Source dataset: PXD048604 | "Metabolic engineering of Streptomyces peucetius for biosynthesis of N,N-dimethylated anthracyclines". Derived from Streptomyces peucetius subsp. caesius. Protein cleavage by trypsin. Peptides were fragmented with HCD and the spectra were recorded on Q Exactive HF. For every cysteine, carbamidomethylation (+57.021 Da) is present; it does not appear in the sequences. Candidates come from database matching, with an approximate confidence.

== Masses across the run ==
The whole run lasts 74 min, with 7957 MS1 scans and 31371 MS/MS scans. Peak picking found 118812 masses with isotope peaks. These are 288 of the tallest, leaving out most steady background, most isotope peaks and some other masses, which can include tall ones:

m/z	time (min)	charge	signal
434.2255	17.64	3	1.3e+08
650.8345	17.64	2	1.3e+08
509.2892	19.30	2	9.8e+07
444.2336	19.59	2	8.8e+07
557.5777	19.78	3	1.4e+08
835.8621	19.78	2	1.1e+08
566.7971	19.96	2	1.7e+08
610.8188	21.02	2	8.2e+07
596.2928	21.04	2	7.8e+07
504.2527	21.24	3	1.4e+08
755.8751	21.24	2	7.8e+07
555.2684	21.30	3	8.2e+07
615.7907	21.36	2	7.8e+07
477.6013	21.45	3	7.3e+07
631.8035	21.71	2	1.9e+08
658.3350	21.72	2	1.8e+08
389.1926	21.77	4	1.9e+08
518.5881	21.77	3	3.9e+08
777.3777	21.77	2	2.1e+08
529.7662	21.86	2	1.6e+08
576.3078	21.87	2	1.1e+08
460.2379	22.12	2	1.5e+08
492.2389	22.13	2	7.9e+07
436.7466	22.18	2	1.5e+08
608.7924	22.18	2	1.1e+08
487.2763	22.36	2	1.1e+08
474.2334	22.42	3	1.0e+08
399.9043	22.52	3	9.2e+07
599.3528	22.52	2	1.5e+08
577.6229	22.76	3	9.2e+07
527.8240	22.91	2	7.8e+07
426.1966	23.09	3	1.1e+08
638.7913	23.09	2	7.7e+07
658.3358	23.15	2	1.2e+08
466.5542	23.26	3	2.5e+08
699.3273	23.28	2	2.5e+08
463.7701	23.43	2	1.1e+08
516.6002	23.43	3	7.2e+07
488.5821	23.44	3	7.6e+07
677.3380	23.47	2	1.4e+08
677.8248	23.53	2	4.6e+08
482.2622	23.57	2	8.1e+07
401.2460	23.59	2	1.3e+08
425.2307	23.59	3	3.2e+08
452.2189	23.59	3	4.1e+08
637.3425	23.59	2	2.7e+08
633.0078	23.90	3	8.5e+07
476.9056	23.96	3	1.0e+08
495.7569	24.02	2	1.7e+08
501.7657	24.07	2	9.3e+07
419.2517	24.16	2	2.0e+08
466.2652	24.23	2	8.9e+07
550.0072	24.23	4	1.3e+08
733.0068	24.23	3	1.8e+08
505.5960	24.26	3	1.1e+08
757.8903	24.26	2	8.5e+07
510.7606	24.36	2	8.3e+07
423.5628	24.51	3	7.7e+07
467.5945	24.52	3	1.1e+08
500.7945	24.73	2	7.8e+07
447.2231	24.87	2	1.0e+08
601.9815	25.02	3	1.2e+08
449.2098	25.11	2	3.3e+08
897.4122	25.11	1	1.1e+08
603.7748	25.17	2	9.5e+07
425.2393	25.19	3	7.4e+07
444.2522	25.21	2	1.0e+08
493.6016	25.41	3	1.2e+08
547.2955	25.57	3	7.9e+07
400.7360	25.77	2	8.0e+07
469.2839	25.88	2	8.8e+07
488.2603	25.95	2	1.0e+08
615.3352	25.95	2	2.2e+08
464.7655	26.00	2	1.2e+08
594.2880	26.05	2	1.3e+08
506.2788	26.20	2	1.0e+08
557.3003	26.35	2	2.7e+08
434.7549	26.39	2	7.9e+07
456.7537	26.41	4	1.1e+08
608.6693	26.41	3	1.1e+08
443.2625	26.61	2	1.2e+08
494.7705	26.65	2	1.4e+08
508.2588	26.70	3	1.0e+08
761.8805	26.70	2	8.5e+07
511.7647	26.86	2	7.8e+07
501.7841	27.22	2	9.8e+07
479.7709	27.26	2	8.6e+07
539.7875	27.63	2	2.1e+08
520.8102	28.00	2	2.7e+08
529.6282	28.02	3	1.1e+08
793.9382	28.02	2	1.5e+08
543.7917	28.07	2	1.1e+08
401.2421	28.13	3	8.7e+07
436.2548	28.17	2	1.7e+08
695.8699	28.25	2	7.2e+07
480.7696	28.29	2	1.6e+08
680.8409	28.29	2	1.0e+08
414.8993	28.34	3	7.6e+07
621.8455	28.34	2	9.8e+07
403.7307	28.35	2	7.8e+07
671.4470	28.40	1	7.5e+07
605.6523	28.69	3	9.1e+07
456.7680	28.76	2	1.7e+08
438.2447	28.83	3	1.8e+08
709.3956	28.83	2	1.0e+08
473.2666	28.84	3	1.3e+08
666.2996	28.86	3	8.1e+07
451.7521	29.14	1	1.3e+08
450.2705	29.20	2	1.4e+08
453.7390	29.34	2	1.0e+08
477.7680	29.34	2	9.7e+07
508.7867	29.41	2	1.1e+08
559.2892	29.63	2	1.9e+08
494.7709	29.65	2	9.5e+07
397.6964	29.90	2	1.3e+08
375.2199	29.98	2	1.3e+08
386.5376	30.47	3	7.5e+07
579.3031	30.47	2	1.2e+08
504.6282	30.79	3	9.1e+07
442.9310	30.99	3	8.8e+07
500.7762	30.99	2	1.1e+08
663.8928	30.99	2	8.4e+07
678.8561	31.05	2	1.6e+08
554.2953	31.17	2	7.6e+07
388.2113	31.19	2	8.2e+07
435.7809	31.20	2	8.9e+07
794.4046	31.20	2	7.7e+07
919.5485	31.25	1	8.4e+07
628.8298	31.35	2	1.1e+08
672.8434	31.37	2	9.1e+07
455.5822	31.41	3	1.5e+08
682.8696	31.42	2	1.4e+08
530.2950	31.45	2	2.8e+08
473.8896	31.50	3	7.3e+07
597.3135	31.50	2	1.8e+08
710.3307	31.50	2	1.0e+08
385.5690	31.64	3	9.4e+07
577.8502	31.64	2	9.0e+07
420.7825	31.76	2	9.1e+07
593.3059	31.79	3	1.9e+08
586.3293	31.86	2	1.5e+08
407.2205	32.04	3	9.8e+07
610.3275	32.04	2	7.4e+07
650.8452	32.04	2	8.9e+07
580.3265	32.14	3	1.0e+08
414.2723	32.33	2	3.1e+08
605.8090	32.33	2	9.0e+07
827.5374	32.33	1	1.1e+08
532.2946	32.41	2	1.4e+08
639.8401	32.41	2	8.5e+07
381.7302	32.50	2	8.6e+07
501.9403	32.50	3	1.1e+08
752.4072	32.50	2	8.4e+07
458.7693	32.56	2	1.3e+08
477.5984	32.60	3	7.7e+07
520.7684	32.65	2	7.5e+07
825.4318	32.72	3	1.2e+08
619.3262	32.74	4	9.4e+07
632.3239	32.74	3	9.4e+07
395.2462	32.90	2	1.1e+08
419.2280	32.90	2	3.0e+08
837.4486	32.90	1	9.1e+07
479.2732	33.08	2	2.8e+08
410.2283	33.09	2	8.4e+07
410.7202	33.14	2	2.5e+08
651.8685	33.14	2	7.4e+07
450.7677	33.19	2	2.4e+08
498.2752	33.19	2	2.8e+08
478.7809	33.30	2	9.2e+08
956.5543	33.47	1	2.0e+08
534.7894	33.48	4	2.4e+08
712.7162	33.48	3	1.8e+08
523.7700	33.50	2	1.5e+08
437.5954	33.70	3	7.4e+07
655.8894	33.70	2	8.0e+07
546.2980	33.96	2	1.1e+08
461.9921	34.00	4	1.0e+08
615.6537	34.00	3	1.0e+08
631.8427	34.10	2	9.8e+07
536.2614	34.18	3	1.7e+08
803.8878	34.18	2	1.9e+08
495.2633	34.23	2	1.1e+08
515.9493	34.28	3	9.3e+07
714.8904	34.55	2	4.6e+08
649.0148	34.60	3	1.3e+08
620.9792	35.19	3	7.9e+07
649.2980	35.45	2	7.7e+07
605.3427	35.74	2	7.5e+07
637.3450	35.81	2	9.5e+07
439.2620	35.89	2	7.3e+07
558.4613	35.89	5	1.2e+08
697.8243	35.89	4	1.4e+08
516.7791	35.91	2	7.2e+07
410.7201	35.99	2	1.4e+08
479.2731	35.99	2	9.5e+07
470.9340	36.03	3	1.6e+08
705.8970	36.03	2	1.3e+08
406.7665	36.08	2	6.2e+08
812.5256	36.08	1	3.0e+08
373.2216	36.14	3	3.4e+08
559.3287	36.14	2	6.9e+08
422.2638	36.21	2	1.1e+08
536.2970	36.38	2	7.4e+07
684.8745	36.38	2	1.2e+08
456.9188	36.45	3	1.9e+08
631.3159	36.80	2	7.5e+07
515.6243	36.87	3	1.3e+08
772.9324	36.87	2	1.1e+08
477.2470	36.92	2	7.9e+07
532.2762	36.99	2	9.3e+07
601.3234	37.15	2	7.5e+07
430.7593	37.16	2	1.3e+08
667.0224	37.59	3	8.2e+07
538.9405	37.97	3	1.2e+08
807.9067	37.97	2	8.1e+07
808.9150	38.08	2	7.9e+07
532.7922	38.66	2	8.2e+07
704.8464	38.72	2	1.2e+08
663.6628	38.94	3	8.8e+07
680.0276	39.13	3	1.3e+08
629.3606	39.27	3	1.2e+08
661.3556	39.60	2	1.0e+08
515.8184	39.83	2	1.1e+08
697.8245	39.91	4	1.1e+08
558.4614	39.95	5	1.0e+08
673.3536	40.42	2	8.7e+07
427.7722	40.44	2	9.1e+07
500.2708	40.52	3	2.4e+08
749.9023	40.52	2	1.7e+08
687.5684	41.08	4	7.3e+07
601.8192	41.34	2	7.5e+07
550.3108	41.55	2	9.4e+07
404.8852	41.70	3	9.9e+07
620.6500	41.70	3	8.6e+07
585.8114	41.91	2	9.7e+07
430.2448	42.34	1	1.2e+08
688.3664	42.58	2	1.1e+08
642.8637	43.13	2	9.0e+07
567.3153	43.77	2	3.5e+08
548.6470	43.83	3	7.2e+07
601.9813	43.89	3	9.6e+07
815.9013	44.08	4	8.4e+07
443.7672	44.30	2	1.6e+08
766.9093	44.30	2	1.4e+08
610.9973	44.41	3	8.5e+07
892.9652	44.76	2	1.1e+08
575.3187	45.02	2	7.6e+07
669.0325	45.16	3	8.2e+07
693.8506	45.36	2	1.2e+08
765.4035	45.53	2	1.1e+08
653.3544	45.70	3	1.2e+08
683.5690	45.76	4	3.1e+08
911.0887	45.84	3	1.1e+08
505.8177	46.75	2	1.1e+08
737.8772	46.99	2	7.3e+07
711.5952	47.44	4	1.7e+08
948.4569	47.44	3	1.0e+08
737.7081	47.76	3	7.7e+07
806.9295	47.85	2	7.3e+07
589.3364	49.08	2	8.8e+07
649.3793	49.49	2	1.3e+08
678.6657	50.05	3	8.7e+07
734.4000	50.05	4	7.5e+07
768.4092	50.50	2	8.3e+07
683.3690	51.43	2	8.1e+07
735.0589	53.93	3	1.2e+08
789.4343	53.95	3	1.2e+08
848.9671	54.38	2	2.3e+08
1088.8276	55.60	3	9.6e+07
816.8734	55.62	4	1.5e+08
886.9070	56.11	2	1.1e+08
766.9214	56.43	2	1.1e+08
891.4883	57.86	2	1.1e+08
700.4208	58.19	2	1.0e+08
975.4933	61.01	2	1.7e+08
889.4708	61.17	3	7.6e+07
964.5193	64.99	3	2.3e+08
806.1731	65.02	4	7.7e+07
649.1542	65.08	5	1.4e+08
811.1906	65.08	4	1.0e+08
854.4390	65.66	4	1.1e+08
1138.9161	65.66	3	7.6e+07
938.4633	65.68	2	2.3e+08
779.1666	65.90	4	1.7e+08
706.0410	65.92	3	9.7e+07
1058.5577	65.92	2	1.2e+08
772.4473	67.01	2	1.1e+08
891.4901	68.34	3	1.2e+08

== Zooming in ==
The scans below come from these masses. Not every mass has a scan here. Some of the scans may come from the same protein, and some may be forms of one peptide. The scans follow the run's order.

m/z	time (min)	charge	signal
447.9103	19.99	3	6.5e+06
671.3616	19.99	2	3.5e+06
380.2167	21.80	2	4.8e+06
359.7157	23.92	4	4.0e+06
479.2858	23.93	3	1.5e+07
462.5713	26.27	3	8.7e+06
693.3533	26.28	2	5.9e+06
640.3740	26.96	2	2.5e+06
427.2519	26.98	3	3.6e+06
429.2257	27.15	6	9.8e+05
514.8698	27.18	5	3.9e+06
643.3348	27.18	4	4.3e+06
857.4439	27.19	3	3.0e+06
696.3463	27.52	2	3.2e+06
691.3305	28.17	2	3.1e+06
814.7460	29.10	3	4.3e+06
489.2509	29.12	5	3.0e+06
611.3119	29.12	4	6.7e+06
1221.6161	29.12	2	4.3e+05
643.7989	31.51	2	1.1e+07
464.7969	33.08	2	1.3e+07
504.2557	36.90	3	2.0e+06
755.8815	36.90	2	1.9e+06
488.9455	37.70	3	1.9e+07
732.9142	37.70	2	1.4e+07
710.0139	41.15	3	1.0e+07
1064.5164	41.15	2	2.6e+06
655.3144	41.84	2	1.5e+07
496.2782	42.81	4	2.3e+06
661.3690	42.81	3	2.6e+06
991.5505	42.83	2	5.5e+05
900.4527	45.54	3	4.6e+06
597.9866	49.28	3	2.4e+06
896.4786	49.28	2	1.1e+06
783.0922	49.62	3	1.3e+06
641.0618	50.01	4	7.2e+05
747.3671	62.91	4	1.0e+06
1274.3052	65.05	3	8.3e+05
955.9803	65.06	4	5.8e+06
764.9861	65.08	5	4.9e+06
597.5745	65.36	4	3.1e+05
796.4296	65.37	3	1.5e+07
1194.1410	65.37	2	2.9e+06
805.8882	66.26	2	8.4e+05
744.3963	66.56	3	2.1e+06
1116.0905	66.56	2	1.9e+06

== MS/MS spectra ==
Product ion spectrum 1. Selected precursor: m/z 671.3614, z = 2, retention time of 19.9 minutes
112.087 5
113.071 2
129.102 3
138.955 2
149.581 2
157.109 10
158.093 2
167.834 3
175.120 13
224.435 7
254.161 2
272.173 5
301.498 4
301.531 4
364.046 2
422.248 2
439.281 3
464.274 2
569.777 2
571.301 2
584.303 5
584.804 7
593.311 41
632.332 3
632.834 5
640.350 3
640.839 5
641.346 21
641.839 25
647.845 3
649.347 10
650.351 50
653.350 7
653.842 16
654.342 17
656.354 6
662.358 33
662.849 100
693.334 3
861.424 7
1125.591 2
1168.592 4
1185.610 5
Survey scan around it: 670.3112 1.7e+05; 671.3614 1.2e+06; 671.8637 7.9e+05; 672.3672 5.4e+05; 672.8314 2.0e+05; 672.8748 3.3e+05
Best candidate: RPARPAWTGSSR, probability 90%
Matched peaks: {"y1": 175.120, "y6": 693.334, "y8": 861.424, "y11": 1185.610, "y11²⁺": 593.311, "b2": 254.161, "b11²⁺": 584.303, "y1-H2O": 157.109, "y1-NH3": 158.093, "y11-NH3": 1168.592, "y11-NH3²⁺": 584.804, "b4-NH3": 464.274, "p-H2O²⁺": 662.358, "p-NH3²⁺": 662.849, "imm. R-NH3": 112.087}

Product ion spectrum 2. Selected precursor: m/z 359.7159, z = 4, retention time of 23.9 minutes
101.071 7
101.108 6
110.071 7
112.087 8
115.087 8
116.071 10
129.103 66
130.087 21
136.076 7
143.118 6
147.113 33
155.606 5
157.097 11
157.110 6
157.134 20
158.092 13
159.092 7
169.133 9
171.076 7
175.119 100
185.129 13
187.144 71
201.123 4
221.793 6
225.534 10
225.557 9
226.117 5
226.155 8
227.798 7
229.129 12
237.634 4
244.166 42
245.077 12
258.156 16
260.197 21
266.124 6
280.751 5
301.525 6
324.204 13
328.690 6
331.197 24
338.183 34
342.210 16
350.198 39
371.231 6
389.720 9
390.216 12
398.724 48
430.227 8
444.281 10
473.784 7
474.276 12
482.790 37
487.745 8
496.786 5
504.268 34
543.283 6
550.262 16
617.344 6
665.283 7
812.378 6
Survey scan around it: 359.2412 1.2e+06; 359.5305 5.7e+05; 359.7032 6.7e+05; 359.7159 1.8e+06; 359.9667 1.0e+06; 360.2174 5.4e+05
Best candidate: RTPSTRPPVLSPK, probability 99%
Matched peaks: {"y1": 147.113, "y2": 244.166, "y3": 331.197, "y4": 444.281, "b2": 258.156, "b5": 543.283, "b6²⁺": 350.198, "b7²⁺": 398.724, "b9²⁺": 496.786, "y1-H2O": 129.103, "y1-NH3": 130.087, "y2-H2O": 226.155, "y3-H2O²⁺": 157.097, "b3-NH3": 338.183, "b7-H2O²⁺": 389.720, "imm. K": 101.108, "imm. R-NH3": 112.087}

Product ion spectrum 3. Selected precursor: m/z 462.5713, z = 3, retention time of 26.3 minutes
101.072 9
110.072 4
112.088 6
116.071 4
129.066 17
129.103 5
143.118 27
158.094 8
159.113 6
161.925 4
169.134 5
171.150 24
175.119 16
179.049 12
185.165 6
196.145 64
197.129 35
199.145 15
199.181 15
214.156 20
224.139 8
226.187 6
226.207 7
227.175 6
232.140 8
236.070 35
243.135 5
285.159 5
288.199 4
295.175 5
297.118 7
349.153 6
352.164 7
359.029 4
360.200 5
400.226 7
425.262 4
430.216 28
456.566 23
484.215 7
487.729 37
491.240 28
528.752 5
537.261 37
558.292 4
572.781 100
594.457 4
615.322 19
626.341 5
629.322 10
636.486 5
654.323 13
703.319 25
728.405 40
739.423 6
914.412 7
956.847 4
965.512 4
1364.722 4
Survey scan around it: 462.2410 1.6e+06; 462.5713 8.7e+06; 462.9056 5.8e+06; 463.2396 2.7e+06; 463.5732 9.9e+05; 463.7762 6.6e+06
Best candidate: QIAVDRPDMQGR, probability 99%
Matched peaks: {"y1": 175.119, "y2": 232.140, "y3": 360.200, "y4": 491.240, "y6": 703.319, "y6²⁺": 352.164, "y7²⁺": 430.216, "y8²⁺": 487.729, "y9²⁺": 537.261, "y10²⁺": 572.781, "y11²⁺": 629.322, "y1-NH3": 158.094, "y9-NH3²⁺": 528.752, "b2-H2O": 224.139, "b3-H2O": 295.175, "a1": 101.072, "a2": 214.156, "p-H2O³⁺": 456.566, "internal DRPD": 484.215, "imm. R-NH3": 112.088}

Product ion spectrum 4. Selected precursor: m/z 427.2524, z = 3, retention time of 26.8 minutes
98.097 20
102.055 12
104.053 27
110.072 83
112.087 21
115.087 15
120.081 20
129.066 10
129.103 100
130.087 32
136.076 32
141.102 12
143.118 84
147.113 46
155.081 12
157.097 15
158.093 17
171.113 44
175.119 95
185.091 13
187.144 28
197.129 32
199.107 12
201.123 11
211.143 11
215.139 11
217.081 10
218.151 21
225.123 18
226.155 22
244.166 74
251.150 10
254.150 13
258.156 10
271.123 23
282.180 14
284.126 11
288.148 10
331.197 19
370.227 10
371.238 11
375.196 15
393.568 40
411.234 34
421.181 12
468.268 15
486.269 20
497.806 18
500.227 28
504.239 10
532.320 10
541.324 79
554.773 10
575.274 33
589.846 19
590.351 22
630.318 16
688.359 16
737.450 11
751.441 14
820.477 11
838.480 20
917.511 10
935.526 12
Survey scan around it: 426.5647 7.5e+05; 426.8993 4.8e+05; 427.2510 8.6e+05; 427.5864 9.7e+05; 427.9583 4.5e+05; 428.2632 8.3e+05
Against scan 2, this peptide measures about 156.10 Da lighter. Shared peaks include that scan's y1, y2 and y3.
Best candidate: TPSTRPPVLSPK, probability 99%
Matched peaks: {"y1": 147.113, "y2": 244.166, "y3": 331.197, "y7": 737.450, "y9²⁺": 497.806, "y10²⁺": 541.324, "y11²⁺": 589.846, "y11³⁺": 393.568, "b2": 199.107, "y1-H2O": 129.103, "y1-NH3": 130.087, "y2-H2O": 226.155, "y3-H2O²⁺": 157.097, "y10-H2O²⁺": 532.320, "a2": 171.113, "imm. R-NH3": 112.087, "y11²⁺ 13C": 590.351}

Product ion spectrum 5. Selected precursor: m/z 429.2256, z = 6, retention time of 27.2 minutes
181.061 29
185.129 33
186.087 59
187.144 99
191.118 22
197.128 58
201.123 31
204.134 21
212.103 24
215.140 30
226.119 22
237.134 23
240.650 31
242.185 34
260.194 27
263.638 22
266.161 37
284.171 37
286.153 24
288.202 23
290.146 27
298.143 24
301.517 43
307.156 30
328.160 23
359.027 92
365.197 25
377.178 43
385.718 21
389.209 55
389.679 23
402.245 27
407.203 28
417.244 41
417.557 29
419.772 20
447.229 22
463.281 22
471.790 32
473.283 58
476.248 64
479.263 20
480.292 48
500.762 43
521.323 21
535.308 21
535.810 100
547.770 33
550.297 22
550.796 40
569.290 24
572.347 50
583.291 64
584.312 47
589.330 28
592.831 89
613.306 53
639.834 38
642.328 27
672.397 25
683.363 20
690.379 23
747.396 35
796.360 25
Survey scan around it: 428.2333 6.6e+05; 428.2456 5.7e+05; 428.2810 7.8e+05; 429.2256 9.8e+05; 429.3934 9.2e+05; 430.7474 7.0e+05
Best candidate: KITAYHEGGHALVAAASPNSDPVHK, probability 90%
Matched peaks: {"y2": 284.171, "y4": 480.292, "y4²⁺": 240.650, "y8²⁺": 447.229, "b2": 242.185, "b10²⁺": 547.770, "b11²⁺": 583.291, "b12²⁺": 639.834, "y2-H2O": 266.161}

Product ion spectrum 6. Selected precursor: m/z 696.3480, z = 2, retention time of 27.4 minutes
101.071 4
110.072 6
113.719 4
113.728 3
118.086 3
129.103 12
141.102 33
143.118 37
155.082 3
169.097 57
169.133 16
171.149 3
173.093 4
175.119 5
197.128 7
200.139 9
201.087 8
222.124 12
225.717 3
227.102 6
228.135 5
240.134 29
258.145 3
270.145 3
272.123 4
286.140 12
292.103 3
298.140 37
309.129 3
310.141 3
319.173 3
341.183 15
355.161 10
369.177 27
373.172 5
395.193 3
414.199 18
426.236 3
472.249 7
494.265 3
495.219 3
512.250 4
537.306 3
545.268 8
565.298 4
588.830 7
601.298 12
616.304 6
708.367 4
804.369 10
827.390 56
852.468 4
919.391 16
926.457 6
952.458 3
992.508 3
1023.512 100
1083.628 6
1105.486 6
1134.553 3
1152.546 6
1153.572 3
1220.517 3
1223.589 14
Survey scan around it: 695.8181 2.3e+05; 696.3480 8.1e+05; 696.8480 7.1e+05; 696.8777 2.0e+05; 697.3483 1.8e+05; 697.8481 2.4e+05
Best candidate: APAEPVPEERPEA, probability 99%
Matched peaks: {"y4": 472.249, "y5": 601.298, "y7": 827.390, "y7²⁺": 414.199, "y8": 926.457, "y9": 1023.512, "y10": 1152.546, "y11": 1223.589, "b2": 169.097, "b3": 240.134, "b4": 369.177, "b6": 565.298, "y2-H2O": 201.087, "y3-H2O": 298.140, "y10-H2O": 1134.553, "b3-H2O": 222.124, "a2": 141.102, "a4": 341.183, "a6": 537.306, "internal PV-CO": 169.133, "internal PV": 197.128, "internal EP": 227.102, "internal PAEP": 395.193, "internal PAEPV": 494.265, "internal PEER": 512.250, "internal PVPEER": 708.367}

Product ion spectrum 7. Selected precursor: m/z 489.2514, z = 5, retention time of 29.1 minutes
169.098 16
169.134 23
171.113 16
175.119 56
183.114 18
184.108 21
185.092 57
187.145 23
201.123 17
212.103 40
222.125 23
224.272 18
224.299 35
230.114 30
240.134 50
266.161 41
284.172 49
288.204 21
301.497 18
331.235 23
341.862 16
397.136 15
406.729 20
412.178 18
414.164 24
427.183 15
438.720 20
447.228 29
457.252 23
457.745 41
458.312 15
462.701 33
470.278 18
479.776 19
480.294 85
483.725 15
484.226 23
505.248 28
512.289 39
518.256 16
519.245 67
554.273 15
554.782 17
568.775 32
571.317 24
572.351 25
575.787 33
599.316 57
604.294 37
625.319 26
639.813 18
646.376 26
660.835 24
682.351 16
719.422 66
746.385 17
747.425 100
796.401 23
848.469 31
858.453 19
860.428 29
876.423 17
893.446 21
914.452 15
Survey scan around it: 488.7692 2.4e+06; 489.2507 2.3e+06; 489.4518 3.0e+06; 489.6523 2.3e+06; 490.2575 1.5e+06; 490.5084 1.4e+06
Compared with scan 5, the neutral mass is about 128.09 Da lighter. Recurring here: that scan's y2, y4 and y8²⁺. Moved by the same mass, divided by the ion's charge: scan 5's b10²⁺ to 483.725 (b9²⁺ here), b11²⁺ to 519.245 (b10²⁺ here), b12²⁺ to 575.787 (b11²⁺ here).
Best candidate: ITAYHEGGHALVAAASPNSDPVHK, probability 90%
Matched peaks: {"y2": 284.172, "y4": 480.294, "y6": 682.351, "y7": 796.401, "y8": 893.446, "y8²⁺": 447.228, "b9²⁺": 483.725, "b10²⁺": 519.245, "b11²⁺": 575.787, "b12²⁺": 625.319, "b13²⁺": 660.835, "y2-H2O": 266.161, "y8-NH3": 876.423, "a2": 187.145, "internal AAS-H2O": 212.103, "internal AAS": 230.114, "internal PNSD": 414.164}

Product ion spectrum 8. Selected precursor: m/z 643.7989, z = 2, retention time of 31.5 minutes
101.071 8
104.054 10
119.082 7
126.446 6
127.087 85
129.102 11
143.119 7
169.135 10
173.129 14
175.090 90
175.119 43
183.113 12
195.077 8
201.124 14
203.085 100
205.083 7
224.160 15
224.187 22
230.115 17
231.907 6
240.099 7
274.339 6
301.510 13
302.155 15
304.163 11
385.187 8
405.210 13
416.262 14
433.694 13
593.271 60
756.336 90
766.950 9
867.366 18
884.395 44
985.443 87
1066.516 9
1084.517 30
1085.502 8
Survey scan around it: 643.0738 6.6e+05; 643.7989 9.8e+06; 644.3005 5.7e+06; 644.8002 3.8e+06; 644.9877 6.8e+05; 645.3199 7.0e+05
Best candidate: AMVTQYGMTER, probability 99%
Matched peaks: {"y1": 175.119, "y2": 304.163, "y3": 405.210, "y5": 593.271, "y6": 756.336, "y7": 884.395, "y8": 985.443, "y9": 1084.517, "b2": 203.085, "b3": 302.155, "y7-NH3": 867.366, "y7-H2O²⁺": 433.694, "b4-H2O": 385.187, "a2": 175.090, "internal VT-CO": 173.129, "internal VT-H2O": 183.113, "internal VT": 201.124, "internal TQ": 230.115, "imm. Q": 101.071, "imm. M": 104.054}

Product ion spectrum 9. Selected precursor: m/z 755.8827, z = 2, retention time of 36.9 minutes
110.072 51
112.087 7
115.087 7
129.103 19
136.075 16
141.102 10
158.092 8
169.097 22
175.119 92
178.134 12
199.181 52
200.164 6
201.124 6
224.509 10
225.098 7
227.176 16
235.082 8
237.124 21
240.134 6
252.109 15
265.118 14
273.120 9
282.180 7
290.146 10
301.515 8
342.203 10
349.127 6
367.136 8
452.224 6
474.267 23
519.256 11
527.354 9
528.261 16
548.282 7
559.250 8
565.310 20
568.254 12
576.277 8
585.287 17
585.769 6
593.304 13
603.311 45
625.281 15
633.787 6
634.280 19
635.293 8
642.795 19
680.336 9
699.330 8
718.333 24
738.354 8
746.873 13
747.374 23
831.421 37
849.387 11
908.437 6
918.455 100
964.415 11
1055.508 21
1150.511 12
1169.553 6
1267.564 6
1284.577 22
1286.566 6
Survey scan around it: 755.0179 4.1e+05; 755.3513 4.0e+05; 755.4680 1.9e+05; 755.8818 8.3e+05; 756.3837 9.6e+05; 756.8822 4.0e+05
Best candidate: LIDNHSLDEAIDR, probability 99%
Matched peaks: {"y1": 175.119, "y2": 290.146, "y4": 474.267, "y5": 603.311, "y6": 718.333, "y7": 831.421, "y8": 918.455, "y9": 1055.508, "y9²⁺": 528.261, "y10": 1169.553, "y10²⁺": 585.287, "y11": 1284.577, "y11²⁺": 642.795, "y12²⁺": 699.330, "b2": 227.176, "b3": 342.203, "b5": 593.304, "b6": 680.336, "b8": 908.437, "b9²⁺": 519.256, "y1-NH3": 158.092, "y2-NH3": 273.120, "y11-NH3": 1267.564, "y11-H2O²⁺": 633.787, "y11-NH3²⁺": 634.280, "b5-NH3": 576.277, "a2": 199.181, "a5": 565.310, "p-H2O²⁺": 746.873, "p-NH3²⁺": 747.374, "internal SL": 201.124, "internal HS": 225.098, "internal NH": 252.109, "internal DNH": 367.136, "internal NHSL": 452.224, "imm. H": 110.072, "imm. R-NH3": 112.087}

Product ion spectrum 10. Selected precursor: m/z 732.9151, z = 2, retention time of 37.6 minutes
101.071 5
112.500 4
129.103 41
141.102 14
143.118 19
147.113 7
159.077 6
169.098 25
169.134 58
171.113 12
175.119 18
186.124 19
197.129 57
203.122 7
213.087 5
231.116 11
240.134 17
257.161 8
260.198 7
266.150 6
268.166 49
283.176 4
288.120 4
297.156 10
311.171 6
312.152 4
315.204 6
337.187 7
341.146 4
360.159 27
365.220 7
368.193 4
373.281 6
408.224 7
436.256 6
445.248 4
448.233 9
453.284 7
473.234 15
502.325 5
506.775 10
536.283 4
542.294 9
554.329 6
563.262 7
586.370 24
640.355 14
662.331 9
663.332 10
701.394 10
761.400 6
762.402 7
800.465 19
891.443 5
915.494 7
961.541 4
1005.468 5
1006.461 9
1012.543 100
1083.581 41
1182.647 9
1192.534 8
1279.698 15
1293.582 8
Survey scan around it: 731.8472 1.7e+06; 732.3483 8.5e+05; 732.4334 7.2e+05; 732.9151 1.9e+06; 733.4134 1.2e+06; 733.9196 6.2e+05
Best candidate: GKPVAPDVDLGAVAR, probability 99%
Matched peaks: {"y1": 175.119, "y6": 586.370, "y7": 701.394, "y8": 800.465, "y9": 915.494, "y10": 1012.543, "y10²⁺": 506.775, "y11": 1083.581, "y11²⁺": 542.294, "y12": 1182.647, "y13": 1279.698, "y13²⁺": 640.355, "b2": 186.124, "b3": 283.176, "b5": 453.284, "b2-NH3": 169.098, "b3-NH3": 266.150, "b4-NH3": 365.220, "b5-NH3": 436.256, "internal PVA": 268.166}
Looks chimeric with: AVTGEDEVVDLCR [z=2] - b2 171.113, y3 448.233, y4 563.262, y5 662.331, y6 761.400, y8 1005.468

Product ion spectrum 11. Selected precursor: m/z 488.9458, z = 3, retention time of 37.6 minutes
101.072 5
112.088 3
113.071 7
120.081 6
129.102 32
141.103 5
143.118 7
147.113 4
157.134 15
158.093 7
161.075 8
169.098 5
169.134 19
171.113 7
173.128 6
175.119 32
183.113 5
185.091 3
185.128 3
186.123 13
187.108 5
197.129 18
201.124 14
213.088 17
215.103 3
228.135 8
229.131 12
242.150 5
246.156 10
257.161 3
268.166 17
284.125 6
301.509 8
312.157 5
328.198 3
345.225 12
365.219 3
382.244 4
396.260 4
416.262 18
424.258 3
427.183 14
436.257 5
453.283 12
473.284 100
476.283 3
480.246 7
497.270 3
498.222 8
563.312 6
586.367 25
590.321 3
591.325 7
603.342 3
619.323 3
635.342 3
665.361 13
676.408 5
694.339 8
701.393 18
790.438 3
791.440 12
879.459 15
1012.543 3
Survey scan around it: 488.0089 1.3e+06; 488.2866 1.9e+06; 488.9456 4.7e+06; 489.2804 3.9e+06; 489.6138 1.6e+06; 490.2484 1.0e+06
The same neutral mass as scan 10, at another charge and at about the same time. Shared peaks include scan 10's b2, b5, y1, y6, y7 and y10.
Best candidate: GKPVAPDVDLGAVAR, probability 98%
Matched peaks: {"y1": 175.119, "y2": 246.156, "y3": 345.225, "y4": 416.262, "y5": 473.284, "y6": 586.367, "y7": 701.393, "y10": 1012.543, "b2": 186.123, "b4": 382.244, "b5": 453.283, "b7": 665.361, "b9": 879.459, "y1-NH3": 158.093, "y2-NH3": 229.131, "y3-NH3": 328.198, "b2-NH3": 169.098, "b4-NH3": 365.219, "b4-NH3²⁺": 183.113, "b5-NH3": 436.257, "internal VA-CO": 143.118, "internal PV-CO": 169.134, "internal VA": 171.113, "internal PD-CO": 185.091, "internal DV-CO": 187.108, "internal PV": 197.129, "internal PD": 213.088, "internal DV": 215.103, "internal GAV": 228.135, "internal LGA": 242.150, "internal PVA": 268.166, "internal APD": 284.125, "internal PDV": 312.157, "internal KPVA": 396.260, "internal PDVD": 427.183, "internal PVAPD": 480.246, "imm. R-NH3": 112.088}

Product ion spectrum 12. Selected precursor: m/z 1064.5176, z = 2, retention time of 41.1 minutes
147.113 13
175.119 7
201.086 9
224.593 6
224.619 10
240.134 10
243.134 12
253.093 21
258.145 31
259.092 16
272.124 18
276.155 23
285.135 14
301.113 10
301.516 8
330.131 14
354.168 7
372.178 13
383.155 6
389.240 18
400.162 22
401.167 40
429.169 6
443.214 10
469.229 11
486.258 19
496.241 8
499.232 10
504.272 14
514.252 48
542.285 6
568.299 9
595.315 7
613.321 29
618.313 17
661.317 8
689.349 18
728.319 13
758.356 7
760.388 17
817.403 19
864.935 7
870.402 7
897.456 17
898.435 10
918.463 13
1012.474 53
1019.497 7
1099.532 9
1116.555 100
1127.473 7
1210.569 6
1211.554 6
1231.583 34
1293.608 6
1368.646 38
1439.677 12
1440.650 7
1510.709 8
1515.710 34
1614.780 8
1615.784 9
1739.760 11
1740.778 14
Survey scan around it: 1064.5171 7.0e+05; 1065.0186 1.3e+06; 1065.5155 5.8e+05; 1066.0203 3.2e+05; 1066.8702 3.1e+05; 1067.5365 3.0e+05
Best candidate: AAEELVFHDPTTGAANDIEK, probability 99%
Matched peaks: {"y1": 147.113, "y2": 276.155, "y3": 389.240, "y4": 504.272, "y5": 618.313, "y6": 689.349, "y8": 817.403, "y9": 918.463, "y10": 1019.497, "y11": 1116.555, "y12": 1231.583, "y14": 1515.710, "y14²⁺": 758.356, "y15": 1614.780, "b3": 272.124, "b4": 401.167, "b5": 514.252, "b6": 613.321, "b7": 760.388, "b8": 897.456, "b9": 1012.474, "b11": 1210.569, "b13": 1368.646, "b14": 1439.677, "b15": 1510.709, "b17²⁺": 870.402, "y2-H2O": 258.145, "y4-H2O": 486.258, "y11-NH3": 1099.532, "b4-H2O": 383.155, "b5-H2O": 496.241, "b6-H2O": 595.315, "b12-H2O": 1293.608, "internal AE": 201.086, "internal EL": 243.134, "internal HD": 253.093, "internal EE": 259.092, "internal FH": 285.135, "internal AND": 301.113, "internal AEE": 330.131, "internal EEL-H2O": 354.168, "internal EEL": 372.178, "internal FHD": 400.162, "internal AEEL": 443.214, "internal VFHD": 499.232, "y15 13C": 1615.784}

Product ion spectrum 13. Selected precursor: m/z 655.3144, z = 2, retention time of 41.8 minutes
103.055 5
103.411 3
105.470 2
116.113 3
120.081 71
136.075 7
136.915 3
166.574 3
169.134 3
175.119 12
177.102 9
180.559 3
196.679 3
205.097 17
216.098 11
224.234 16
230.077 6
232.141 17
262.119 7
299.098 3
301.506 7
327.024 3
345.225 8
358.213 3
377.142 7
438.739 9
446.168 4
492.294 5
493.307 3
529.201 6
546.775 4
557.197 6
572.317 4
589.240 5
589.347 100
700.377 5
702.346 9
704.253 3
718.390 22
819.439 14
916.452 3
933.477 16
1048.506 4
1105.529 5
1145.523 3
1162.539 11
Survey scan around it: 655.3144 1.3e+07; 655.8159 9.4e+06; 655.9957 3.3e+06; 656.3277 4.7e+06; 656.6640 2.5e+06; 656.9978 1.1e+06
Best candidate: FGGDNTEPFLGR, probability 99%
Matched peaks: {"y1": 175.119, "y2": 232.141, "y3": 345.225, "y4": 492.294, "y5": 589.347, "y6": 718.390, "y7": 819.439, "y8": 933.477, "y9": 1048.506, "y10": 1105.529, "y11": 1162.539, "b2": 205.097, "b3": 262.119, "b4": 377.142, "y5-NH3": 572.317, "y6-H2O": 700.377, "y8-NH3": 916.452, "y11-NH3": 1145.523, "b7-NH3": 704.253, "a2": 177.102, "internal NT": 216.098, "internal DN": 230.077, "internal PFL": 358.213, "imm. F": 120.081}

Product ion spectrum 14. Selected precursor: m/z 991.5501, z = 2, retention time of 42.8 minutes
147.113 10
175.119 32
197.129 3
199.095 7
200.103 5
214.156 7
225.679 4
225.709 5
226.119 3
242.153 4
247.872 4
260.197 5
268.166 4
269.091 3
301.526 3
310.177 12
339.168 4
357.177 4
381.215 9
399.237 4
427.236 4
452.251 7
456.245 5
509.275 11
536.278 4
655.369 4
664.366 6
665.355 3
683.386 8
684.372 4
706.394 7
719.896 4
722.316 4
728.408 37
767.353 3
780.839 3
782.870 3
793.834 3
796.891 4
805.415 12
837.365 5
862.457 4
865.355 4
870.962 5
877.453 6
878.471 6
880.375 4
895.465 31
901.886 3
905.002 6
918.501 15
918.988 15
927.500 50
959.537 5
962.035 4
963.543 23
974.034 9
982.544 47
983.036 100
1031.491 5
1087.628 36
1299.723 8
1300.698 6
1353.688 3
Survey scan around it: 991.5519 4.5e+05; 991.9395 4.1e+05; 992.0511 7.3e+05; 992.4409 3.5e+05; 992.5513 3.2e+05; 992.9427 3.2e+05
Against scan 3, this peptide measures about 596.39 Da heavier. Shifted by that mass, divided by the ion's charge: that scan's y4 to 1087.628 (y9 here), y6 to 1299.723 (y11 here), y7²⁺ to 728.408 (y12²⁺ here), y10²⁺ to 870.962 (y15²⁺ here), y11²⁺ to 927.500 (y16²⁺ here).
Best candidate: QIAVDRPDMQGRLEILK, probability 85%
Matched peaks: {"y1": 147.113, "y2": 260.197, "y9": 1087.628, "y11": 1299.723, "y12²⁺": 728.408, "y15²⁺": 870.962, "y16²⁺": 927.500, "b2": 242.153, "b6": 683.386, "b8": 895.465, "b14²⁺": 805.415, "b16²⁺": 918.501, "y12-NH3²⁺": 719.896, "y15-NH3²⁺": 862.457, "y16-NH3²⁺": 918.988, "b5-H2O": 509.275, "b8-H2O": 877.453, "b14-NH3²⁺": 796.891, "a2": 214.156, "p-H2O²⁺": 982.544, "p-NH3²⁺": 983.036, "internal RLE": 399.237}

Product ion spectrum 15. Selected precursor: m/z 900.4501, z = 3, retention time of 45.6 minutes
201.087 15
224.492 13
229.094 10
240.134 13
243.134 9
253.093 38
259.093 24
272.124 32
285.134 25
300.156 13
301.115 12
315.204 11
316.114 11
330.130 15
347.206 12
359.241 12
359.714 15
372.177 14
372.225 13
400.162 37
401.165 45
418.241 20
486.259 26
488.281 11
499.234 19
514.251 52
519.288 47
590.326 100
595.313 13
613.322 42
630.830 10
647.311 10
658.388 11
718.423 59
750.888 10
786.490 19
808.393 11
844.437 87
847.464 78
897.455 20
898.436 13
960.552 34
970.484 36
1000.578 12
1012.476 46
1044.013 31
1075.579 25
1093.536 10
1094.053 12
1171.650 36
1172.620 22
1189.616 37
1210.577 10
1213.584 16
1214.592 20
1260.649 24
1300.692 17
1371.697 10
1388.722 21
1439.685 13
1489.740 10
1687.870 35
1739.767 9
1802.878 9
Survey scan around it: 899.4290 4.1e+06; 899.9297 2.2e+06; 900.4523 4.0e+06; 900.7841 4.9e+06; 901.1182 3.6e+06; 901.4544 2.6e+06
Relative to scan 12, this peptide measures about 571.31 Da heavier. The peaks in common include scan 12's b3, b4, b5, b6, b8, b9, b11 and b14. Moved by the same mass: that scan's y1 to 718.423 (y7 here), y2 to 847.464 (y8 here), y3 to 960.552 (y9 here), y4 to 1075.579 (y10 here), y5 to 1189.616 (y11 here).
Best candidate: AAEELVFHDPTTGAANDIEKATATAR, probability 99%
Matched peaks: {"y3": 347.206, "y4": 418.241, "y5": 519.288, "y6": 590.326, "y7": 718.423, "y7²⁺": 359.714, "y8": 847.464, "y9": 960.552, "y10": 1075.579, "y11": 1189.616, "y11²⁺": 595.313, "y12": 1260.649, "y12²⁺": 630.830, "y14": 1388.722, "y15": 1489.740, "y17": 1687.870, "y17²⁺": 844.437, "y18": 1802.878, "y19²⁺": 970.484, "y20²⁺": 1044.013, "y21²⁺": 1093.536, "y23²⁺": 1214.592, "b3": 272.124, "b4": 401.165, "b5": 514.251, "b6": 613.322, "b8": 897.455, "b9": 1012.476, "b11": 1210.577, "b14": 1439.685, "b17": 1739.767, "y14-NH3": 1371.697, "b12-H2O²⁺": 647.311, "a5": 486.259, "internal AE": 201.087, "internal EL": 243.134, "internal HD": 253.093, "internal EE": 259.093, "internal FH": 285.134, "internal PTT": 300.156, "internal AND": 301.115, "internal AEE": 330.130, "internal EEL": 372.177, "internal KATA": 372.225, "internal FHD": 400.162, "internal VFHD": 499.234}

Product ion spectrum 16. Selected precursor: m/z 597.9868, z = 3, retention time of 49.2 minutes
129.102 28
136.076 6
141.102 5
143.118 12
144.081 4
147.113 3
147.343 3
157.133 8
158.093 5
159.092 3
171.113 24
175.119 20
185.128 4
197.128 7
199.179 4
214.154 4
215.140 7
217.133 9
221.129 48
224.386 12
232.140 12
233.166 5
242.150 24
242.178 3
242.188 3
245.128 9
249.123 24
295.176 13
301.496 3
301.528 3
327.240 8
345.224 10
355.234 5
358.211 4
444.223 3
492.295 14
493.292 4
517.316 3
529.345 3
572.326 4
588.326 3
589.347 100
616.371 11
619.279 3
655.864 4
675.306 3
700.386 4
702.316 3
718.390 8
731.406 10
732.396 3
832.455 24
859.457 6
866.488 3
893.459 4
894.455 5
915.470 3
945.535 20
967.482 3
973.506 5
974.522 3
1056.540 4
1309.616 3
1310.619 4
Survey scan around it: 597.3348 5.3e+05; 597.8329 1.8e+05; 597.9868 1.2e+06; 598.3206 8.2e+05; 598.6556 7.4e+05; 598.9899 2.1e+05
Relative to scan 13, this peptide measures about 482.32 Da heavier. The peaks in common include scan 13's y1, y2, y3, y4, y5 and y6.
Best candidate: LGAIKFGGDNTEPFLGR, probability 99%
Matched peaks: {"y1": 175.119, "y2": 232.140, "y3": 345.224, "y4": 492.295, "y5": 589.347, "y5²⁺": 295.176, "y6": 718.390, "y12": 1309.616, "b2": 171.113, "b3": 242.150, "b4": 355.234, "b10": 973.506, "y1-NH3": 158.093, "y8-H2O": 915.470, "b5-H2O²⁺": 233.166, "b11-H2O": 1056.540, "a2": 143.118, "a3": 214.154, "a4": 327.240, "internal AI-CO": 157.133, "internal AI": 185.128, "internal PF-CO": 217.133, "internal IK": 242.188, "internal PF": 245.128, "internal PFL": 358.211, "y12 13C": 1310.619}

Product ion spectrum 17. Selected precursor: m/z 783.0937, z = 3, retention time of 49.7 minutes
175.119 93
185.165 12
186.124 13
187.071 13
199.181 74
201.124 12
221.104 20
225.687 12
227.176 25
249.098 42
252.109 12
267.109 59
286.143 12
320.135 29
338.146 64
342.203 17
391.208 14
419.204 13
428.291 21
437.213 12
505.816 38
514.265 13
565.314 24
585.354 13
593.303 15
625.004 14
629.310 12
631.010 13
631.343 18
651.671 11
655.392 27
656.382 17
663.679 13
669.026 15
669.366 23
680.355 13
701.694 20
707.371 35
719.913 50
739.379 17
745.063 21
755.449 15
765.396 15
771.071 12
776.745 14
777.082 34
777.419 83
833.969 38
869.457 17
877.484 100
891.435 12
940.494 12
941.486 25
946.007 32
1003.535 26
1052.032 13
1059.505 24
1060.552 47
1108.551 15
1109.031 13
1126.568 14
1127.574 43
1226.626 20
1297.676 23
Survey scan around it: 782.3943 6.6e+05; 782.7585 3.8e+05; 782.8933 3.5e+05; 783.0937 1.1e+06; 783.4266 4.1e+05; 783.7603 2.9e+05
Best candidate: LIDNHSLDEAIDRVVAGPQKR as its M+1 isotope, probability 99%
Matched peaks: {"y1": 175.119, "y5": 585.354, "y6": 656.382, "y7": 755.449, "y9²⁺": 505.816, "y12²⁺": 655.392, "y13²⁺": 719.913, "y14²⁺": 777.419, "y15²⁺": 833.969, "y16²⁺": 877.484, "y17²⁺": 946.007, "y18³⁺": 669.026, "y19²⁺": 1060.552, "y19³⁺": 707.371, "y20³⁺": 745.063, "b2": 227.176, "b3": 342.203, "b5": 593.303, "y19-NH3²⁺": 1052.032, "b8-NH3": 891.435, "a2": 199.181, "a5": 565.314, "p-H2O³⁺": 776.745, "p-NH3³⁺": 777.082, "internal SL": 201.124, "internal NH": 252.109, "y18³⁺ 13C": 669.366}

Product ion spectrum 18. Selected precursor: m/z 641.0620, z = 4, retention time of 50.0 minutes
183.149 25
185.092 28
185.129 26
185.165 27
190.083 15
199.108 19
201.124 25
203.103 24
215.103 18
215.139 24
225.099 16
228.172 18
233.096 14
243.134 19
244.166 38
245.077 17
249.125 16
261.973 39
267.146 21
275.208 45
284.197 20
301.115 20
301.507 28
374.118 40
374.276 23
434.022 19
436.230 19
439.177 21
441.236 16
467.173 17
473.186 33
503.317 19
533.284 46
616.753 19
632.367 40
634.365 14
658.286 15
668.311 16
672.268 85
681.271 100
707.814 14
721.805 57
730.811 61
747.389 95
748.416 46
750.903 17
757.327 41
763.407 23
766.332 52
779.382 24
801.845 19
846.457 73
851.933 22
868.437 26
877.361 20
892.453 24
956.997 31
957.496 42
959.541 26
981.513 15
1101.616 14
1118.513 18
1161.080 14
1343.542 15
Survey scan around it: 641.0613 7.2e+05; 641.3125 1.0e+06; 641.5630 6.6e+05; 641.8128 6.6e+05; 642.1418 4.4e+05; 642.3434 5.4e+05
Best candidate: EMSHPRDYSEEVAALVDEEVKK, probability 99%
Matched peaks: {"y2": 275.208, "y3": 374.276, "y4": 503.317, "y5": 632.367, "y6": 747.389, "y7": 846.457, "y8": 959.541, "y10": 1101.616, "b10²⁺": 616.753, "b11²⁺": 681.271, "b12²⁺": 730.811, "b13²⁺": 766.332, "b14²⁺": 801.845, "b4-H2O": 467.173, "b11-H2O": 1343.542, "b11-H2O²⁺": 672.268, "b12-H2O²⁺": 721.805, "b13-H2O²⁺": 757.327, "a2": 233.096, "internal AL": 185.129, "internal VD": 215.103, "internal SH": 225.099, "internal VK": 228.172, "internal DE": 245.077, "internal ALV": 284.197, "internal DEE": 374.118, "internal VDEE": 473.186}

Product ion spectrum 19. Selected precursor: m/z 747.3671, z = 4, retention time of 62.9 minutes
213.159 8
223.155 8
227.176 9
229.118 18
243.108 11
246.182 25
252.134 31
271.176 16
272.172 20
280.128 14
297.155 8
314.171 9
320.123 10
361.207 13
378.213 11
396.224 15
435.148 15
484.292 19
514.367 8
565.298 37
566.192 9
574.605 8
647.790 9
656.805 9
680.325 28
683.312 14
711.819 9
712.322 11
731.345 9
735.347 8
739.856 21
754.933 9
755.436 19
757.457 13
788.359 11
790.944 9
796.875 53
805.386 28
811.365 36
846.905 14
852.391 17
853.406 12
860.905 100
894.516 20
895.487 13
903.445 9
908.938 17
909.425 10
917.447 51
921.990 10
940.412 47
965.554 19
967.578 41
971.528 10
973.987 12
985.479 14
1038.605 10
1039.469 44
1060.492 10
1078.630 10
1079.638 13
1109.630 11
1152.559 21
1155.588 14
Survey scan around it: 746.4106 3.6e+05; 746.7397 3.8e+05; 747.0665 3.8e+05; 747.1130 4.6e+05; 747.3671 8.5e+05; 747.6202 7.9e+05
Best candidate: GAGLGGGHDEREQTLNQLLVEMDGFDVK as its M+1 isotope, probability 90%
Matched peaks: {"y2": 246.182, "y3": 361.207, "y5": 565.298, "y6": 680.325, "y7": 811.365, "y8": 940.412, "y9": 1039.469, "y10": 1152.559, "b14²⁺": 683.312, "b15²⁺": 739.856, "b16²⁺": 796.875, "b17²⁺": 860.905, "b18²⁺": 917.447, "b19²⁺": 973.987, "b15-NH3²⁺": 731.345, "b16-NH3²⁺": 788.359, "b17-NH3²⁺": 852.391, "b18-NH3²⁺": 908.938, "internal LV": 213.159, "internal LL": 227.176, "internal VE": 229.118, "internal NQ": 243.108, "internal DGF": 320.123, "internal DGFD": 435.148}

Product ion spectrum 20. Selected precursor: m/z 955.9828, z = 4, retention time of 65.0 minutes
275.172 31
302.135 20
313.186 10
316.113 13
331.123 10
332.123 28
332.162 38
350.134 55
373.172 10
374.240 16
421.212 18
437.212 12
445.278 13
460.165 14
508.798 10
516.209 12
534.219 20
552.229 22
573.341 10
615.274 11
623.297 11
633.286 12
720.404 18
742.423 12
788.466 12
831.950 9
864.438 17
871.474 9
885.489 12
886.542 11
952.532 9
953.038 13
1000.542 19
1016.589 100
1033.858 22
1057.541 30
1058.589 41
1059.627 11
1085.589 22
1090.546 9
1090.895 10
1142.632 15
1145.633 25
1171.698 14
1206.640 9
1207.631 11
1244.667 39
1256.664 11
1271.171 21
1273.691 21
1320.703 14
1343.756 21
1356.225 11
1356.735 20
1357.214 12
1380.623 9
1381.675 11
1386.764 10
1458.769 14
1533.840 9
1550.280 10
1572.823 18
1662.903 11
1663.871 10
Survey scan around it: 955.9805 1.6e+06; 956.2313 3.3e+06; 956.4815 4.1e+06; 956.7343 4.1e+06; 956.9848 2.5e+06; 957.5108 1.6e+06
Best candidate: TTFSDVAGSDEAVEELHEIKEFLQEPAKFQAVGAK, probability 99%
Matched peaks: {"y3": 275.172, "y4": 374.240, "y5": 445.278, "y6": 573.341, "y7": 720.404, "y10": 1016.589, "y10²⁺": 508.798, "y11": 1145.633, "y12": 1273.691, "y13": 1386.764, "y14": 1533.840, "y15": 1662.903, "y15²⁺": 831.950, "y17²⁺": 952.532, "y19²⁺": 1085.589, "y21²⁺": 1206.640, "y22²⁺": 1271.171, "y23²⁺": 1320.703, "y24²⁺": 1356.225, "y28²⁺": 1550.280, "y28³⁺": 1033.858, "y29³⁺": 1057.541, "b5": 552.229, "y12-NH3": 1256.664, "b3-H2O": 332.162, "b5-H2O": 534.219, "b6-H2O": 633.286, "internal SDV": 302.135, "internal DEA": 316.113, "internal AGSD": 331.123, "internal FSD-H2O": 332.123, "internal FSD": 350.134, "internal SDVA": 373.172, "y17²⁺ 13C": 953.038, "y24²⁺ 13C": 1356.735}

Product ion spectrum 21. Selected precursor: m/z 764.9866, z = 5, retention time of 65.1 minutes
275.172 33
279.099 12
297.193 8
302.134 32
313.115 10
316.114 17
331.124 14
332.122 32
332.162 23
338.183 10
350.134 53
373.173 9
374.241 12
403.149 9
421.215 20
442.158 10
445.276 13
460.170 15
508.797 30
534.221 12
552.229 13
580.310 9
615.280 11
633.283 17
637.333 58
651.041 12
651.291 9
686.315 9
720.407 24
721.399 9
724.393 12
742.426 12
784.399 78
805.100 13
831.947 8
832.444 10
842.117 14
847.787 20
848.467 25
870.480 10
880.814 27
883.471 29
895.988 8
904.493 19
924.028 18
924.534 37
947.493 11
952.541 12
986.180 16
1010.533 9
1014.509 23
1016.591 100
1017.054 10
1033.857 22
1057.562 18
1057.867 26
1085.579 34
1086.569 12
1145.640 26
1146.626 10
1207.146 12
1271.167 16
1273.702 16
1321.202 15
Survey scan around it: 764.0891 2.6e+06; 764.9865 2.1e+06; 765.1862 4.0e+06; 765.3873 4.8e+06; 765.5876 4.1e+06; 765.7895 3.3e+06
The same neutral mass as scan 20, at another charge and at about the same time. Shared peaks include scan 20's y10²⁺, y11, y12, y15²⁺, y17²⁺, y19²⁺, y22²⁺ and y28³⁺.
Best candidate: TTFSDVAGSDEAVEELHEIKEFLQEPAKFQAVGAK, probability 99%
Matched peaks: {"y3": 275.172, "y4": 374.241, "y5": 445.276, "y7": 720.407, "y10": 1016.591, "y10²⁺": 508.797, "y11": 1145.640, "y12": 1273.702, "y15²⁺": 831.947, "y16²⁺": 895.988, "y17²⁺": 952.541, "y18²⁺": 1017.054, "y19²⁺": 1085.579, "y22²⁺": 1271.167, "y22³⁺": 847.787, "y23³⁺": 880.814, "y24³⁺": 904.493, "y25³⁺": 947.493, "y28³⁺": 1033.857, "b5": 552.229, "b6": 651.291, "b3-H2O": 332.162, "b5-H2O": 534.221, "b6-H2O": 633.283, "internal PAK": 297.193, "internal SDV": 302.134, "internal DEA": 316.114, "internal AGSD": 331.124, "internal FSD-H2O": 332.122, "internal FSD": 350.134, "internal SDVA": 373.173, "internal SDEA": 403.149, "y15²⁺ 13C": 832.444}

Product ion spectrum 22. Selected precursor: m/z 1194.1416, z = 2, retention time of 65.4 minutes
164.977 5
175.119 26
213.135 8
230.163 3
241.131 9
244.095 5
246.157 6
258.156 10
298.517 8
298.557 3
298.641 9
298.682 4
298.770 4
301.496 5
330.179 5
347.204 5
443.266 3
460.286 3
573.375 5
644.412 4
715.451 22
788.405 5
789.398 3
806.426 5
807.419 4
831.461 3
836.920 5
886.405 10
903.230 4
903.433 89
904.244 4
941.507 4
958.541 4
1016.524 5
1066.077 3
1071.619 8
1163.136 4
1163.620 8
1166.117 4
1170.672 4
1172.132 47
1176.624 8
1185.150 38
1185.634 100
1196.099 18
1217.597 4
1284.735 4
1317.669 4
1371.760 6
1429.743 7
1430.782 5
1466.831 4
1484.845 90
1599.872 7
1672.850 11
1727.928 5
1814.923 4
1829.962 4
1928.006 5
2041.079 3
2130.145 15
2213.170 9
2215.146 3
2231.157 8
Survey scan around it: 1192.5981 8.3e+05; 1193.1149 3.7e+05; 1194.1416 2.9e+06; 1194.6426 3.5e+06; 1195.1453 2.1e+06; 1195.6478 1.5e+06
Best candidate: RTPGFTGADLSNVLNEAALLTAR, probability 99%
Matched peaks: {"y1": 175.119, "y2": 246.157, "y3": 347.204, "y4": 460.286, "y5": 573.375, "y6": 644.412, "y7": 715.451, "y9": 958.541, "y10": 1071.619, "y11": 1170.672, "y12": 1284.735, "y13": 1371.760, "y14": 1484.845, "y15": 1599.872, "y17": 1727.928, "y21": 2130.145, "y22": 2231.157, "b2": 258.156, "b8": 788.405, "b9": 903.433, "b10": 1016.524, "b12": 1217.597, "b14": 1429.743, "b16": 1672.850, "b16²⁺": 836.920, "b18": 1814.923, "b19": 1928.006, "b20": 2041.079, "b22": 2213.170, "y3-NH3": 330.179, "y4-NH3": 443.266, "y9-NH3": 941.507, "y14-H2O": 1466.831, "b2-NH3": 241.131, "b9-NH3": 886.405, "a2": 230.163, "p-H2O²⁺": 1185.150, "p-NH3²⁺": 1185.634, "internal NE": 244.095}

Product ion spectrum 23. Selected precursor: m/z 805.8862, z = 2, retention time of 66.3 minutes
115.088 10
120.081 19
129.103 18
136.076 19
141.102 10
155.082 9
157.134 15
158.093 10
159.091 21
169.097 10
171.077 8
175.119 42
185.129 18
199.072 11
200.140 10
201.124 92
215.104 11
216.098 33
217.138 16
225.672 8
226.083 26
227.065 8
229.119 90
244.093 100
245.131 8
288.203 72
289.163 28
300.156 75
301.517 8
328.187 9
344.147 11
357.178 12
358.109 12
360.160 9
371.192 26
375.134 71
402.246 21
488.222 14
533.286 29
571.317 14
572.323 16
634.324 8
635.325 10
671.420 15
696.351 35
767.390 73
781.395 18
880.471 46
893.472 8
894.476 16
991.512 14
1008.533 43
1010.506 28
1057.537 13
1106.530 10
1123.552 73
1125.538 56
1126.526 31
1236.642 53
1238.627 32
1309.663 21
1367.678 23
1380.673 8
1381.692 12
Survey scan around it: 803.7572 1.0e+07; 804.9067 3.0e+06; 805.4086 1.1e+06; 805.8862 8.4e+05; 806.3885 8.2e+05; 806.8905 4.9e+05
Best candidate: NEMLDQLAYMLGGR, probability 99%
Matched peaks: {"y1": 175.119, "y3": 289.163, "y4": 402.246, "y5": 533.286, "y6": 696.351, "y7": 767.390, "y8": 880.471, "y9": 1008.533, "y10": 1123.552, "y11": 1236.642, "y12": 1367.678, "b2": 244.093, "b3": 375.134, "b4": 488.222, "y1-NH3": 158.093, "y9-NH3": 991.512, "y10-NH3": 1106.530, "b2-H2O": 226.083, "b2-NH3": 227.065, "b3-NH3": 358.109, "a2": 216.098, "internal LA-CO": 157.134, "internal LA": 185.129, "internal LD-CO": 201.124, "internal ML-CO": 217.138, "internal LD": 229.119, "internal ML": 245.131, "internal LDQ": 357.178, "internal MLD": 360.160, "imm. Y": 136.076}

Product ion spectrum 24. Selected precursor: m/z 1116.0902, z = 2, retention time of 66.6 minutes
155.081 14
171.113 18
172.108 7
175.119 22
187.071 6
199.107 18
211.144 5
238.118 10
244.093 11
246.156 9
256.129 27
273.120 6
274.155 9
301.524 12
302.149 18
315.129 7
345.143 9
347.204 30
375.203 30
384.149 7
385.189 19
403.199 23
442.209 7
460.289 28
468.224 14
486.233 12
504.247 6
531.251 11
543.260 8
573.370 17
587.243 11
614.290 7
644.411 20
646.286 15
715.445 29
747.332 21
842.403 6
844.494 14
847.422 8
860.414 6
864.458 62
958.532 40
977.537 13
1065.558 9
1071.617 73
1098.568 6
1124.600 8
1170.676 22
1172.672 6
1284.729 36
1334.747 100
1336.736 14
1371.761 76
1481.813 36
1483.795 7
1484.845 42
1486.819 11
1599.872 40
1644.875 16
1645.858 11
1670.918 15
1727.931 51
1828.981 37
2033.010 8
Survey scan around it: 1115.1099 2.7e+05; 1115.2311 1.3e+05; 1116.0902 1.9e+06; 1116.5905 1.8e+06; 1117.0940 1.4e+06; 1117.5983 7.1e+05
Relative to scan 22, the neutral mass is about 156.10 Da lighter. Shared peaks include that scan's y9, y10, y11, y12, y13, y14, y15 and y17. Shifted by that mass: that scan's b9 to 747.332 (b8 here), b10 to 860.414 (b9 here).
Best candidate: TPGFTGADLSNVLNEAALLTAR, probability 99%
Matched peaks: {"y1": 175.119, "y2": 246.156, "y3": 347.204, "y4": 460.289, "y5": 573.370, "y6": 644.411, "y7": 715.445, "y8": 844.494, "y9": 958.532, "y10": 1071.617, "y11": 1170.676, "y12": 1284.729, "y13": 1371.761, "y14": 1484.845, "y15": 1599.872, "y16": 1670.918, "y17": 1727.931, "y18": 1828.981, "y21²⁺": 1065.558, "b2": 199.107, "b3": 256.129, "b4": 403.199, "b5": 504.247, "b8": 747.332, "b9": 860.414, "b3-H2O": 238.118, "b4-H2O": 385.189, "b5-H2O": 486.233, "b6-H2O": 543.260, "b7-H2O": 614.290, "b9-H2O": 842.403, "a2": 171.113, "a4": 375.203, "internal PG": 155.081, "internal AD": 187.071, "internal NE": 244.093, "internal PGF": 302.149, "internal NEA": 315.129, "internal TGAD": 345.143}

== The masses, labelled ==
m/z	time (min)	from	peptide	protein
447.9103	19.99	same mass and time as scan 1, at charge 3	RPARPAWTGSSR	ftsH
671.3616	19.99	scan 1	RPARPAWTGSSR	ftsH
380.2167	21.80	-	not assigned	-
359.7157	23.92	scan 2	RTPSTRPPVLSPK	ftsH
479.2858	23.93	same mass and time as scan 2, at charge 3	RTPSTRPPVLSPK	ftsH
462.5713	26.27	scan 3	QIAVDRPDMQGR	ftsH
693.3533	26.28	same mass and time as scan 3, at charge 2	QIAVDRPDMQGR	ftsH
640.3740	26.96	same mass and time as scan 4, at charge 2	TPSTRPPVLSPK	ftsH
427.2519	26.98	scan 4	TPSTRPPVLSPK	ftsH
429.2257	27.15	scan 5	KITAYHEGGHALVAAASPNSDPVHK	ftsH
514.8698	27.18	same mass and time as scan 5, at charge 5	KITAYHEGGHALVAAASPNSDPVHK	ftsH
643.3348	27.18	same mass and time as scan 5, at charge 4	KITAYHEGGHALVAAASPNSDPVHK	ftsH
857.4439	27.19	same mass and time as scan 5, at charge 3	KITAYHEGGHALVAAASPNSDPVHK	ftsH
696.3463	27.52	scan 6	APAEPVPEERPEA	ftsH
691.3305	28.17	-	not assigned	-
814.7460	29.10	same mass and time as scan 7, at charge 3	ITAYHEGGHALVAAASPNSDPVHK	ftsH
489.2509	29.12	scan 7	ITAYHEGGHALVAAASPNSDPVHK	ftsH
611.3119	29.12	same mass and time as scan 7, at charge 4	ITAYHEGGHALVAAASPNSDPVHK	ftsH
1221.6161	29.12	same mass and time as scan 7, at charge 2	ITAYHEGGHALVAAASPNSDPVHK	ftsH
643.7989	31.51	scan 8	AMVTQYGMTER	ftsH
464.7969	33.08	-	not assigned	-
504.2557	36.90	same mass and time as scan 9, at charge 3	LIDNHSLDEAIDR	ftsH
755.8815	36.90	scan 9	LIDNHSLDEAIDR	ftsH
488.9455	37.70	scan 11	GKPVAPDVDLGAVAR	ftsH
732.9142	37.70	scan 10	GKPVAPDVDLGAVAR	ftsH
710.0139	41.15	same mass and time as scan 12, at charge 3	AAEELVFHDPTTGAANDIEK	ftsH
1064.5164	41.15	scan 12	AAEELVFHDPTTGAANDIEK	ftsH
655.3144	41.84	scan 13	FGGDNTEPFLGR	ftsH
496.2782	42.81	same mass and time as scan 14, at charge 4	QIAVDRPDMQGRLEILK	ftsH
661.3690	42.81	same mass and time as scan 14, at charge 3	QIAVDRPDMQGRLEILK	ftsH
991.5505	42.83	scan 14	QIAVDRPDMQGRLEILK	ftsH
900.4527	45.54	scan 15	AAEELVFHDPTTGAANDIEKATATAR	ftsH
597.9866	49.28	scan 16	LGAIKFGGDNTEPFLGR	ftsH
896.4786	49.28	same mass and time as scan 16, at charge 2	LGAIKFGGDNTEPFLGR	ftsH
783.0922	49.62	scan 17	LIDNHSLDEAIDRVVAGPQKR as its M+1 isotope	ftsH
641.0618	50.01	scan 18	EMSHPRDYSEEVAALVDEEVKK	ftsH
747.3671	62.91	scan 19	GAGLGGGHDEREQTLNQLLVEMDGFDVK as its M+1 isotope	ftsH
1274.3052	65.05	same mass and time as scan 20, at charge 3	TTFSDVAGSDEAVEELHEIKEFLQEPAKFQAVGAK	ftsH
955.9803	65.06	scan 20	TTFSDVAGSDEAVEELHEIKEFLQEPAKFQAVGAK	ftsH
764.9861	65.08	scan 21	TTFSDVAGSDEAVEELHEIKEFLQEPAKFQAVGAK	ftsH
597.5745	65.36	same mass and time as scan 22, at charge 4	RTPGFTGADLSNVLNEAALLTAR	ftsH
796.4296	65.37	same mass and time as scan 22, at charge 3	RTPGFTGADLSNVLNEAALLTAR	ftsH
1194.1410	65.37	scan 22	RTPGFTGADLSNVLNEAALLTAR	ftsH
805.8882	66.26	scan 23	NEMLDQLAYMLGGR	ftsH
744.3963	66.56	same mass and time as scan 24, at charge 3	TPGFTGADLSNVLNEAALLTAR	ftsH
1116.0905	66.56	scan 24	TPGFTGADLSNVLNEAALLTAR	ftsH

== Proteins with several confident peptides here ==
- Scans 1, 2, 3, 4, 5, 6, 7, 8, 9, 10, 11, 12, 13, 14, 15, 16, 17, 18, 19, 20, 21, 22, 23 and 24: 22 peptides of ATP-dependent zinc metalloprotease FtsH (ftsH, A0ABY6I9C2). These scans cover residues 168-202, 280-307, 335-351, 356-393, 398-418, 428-452, 479-568, 616-640 and 665-677 of its 677 residues.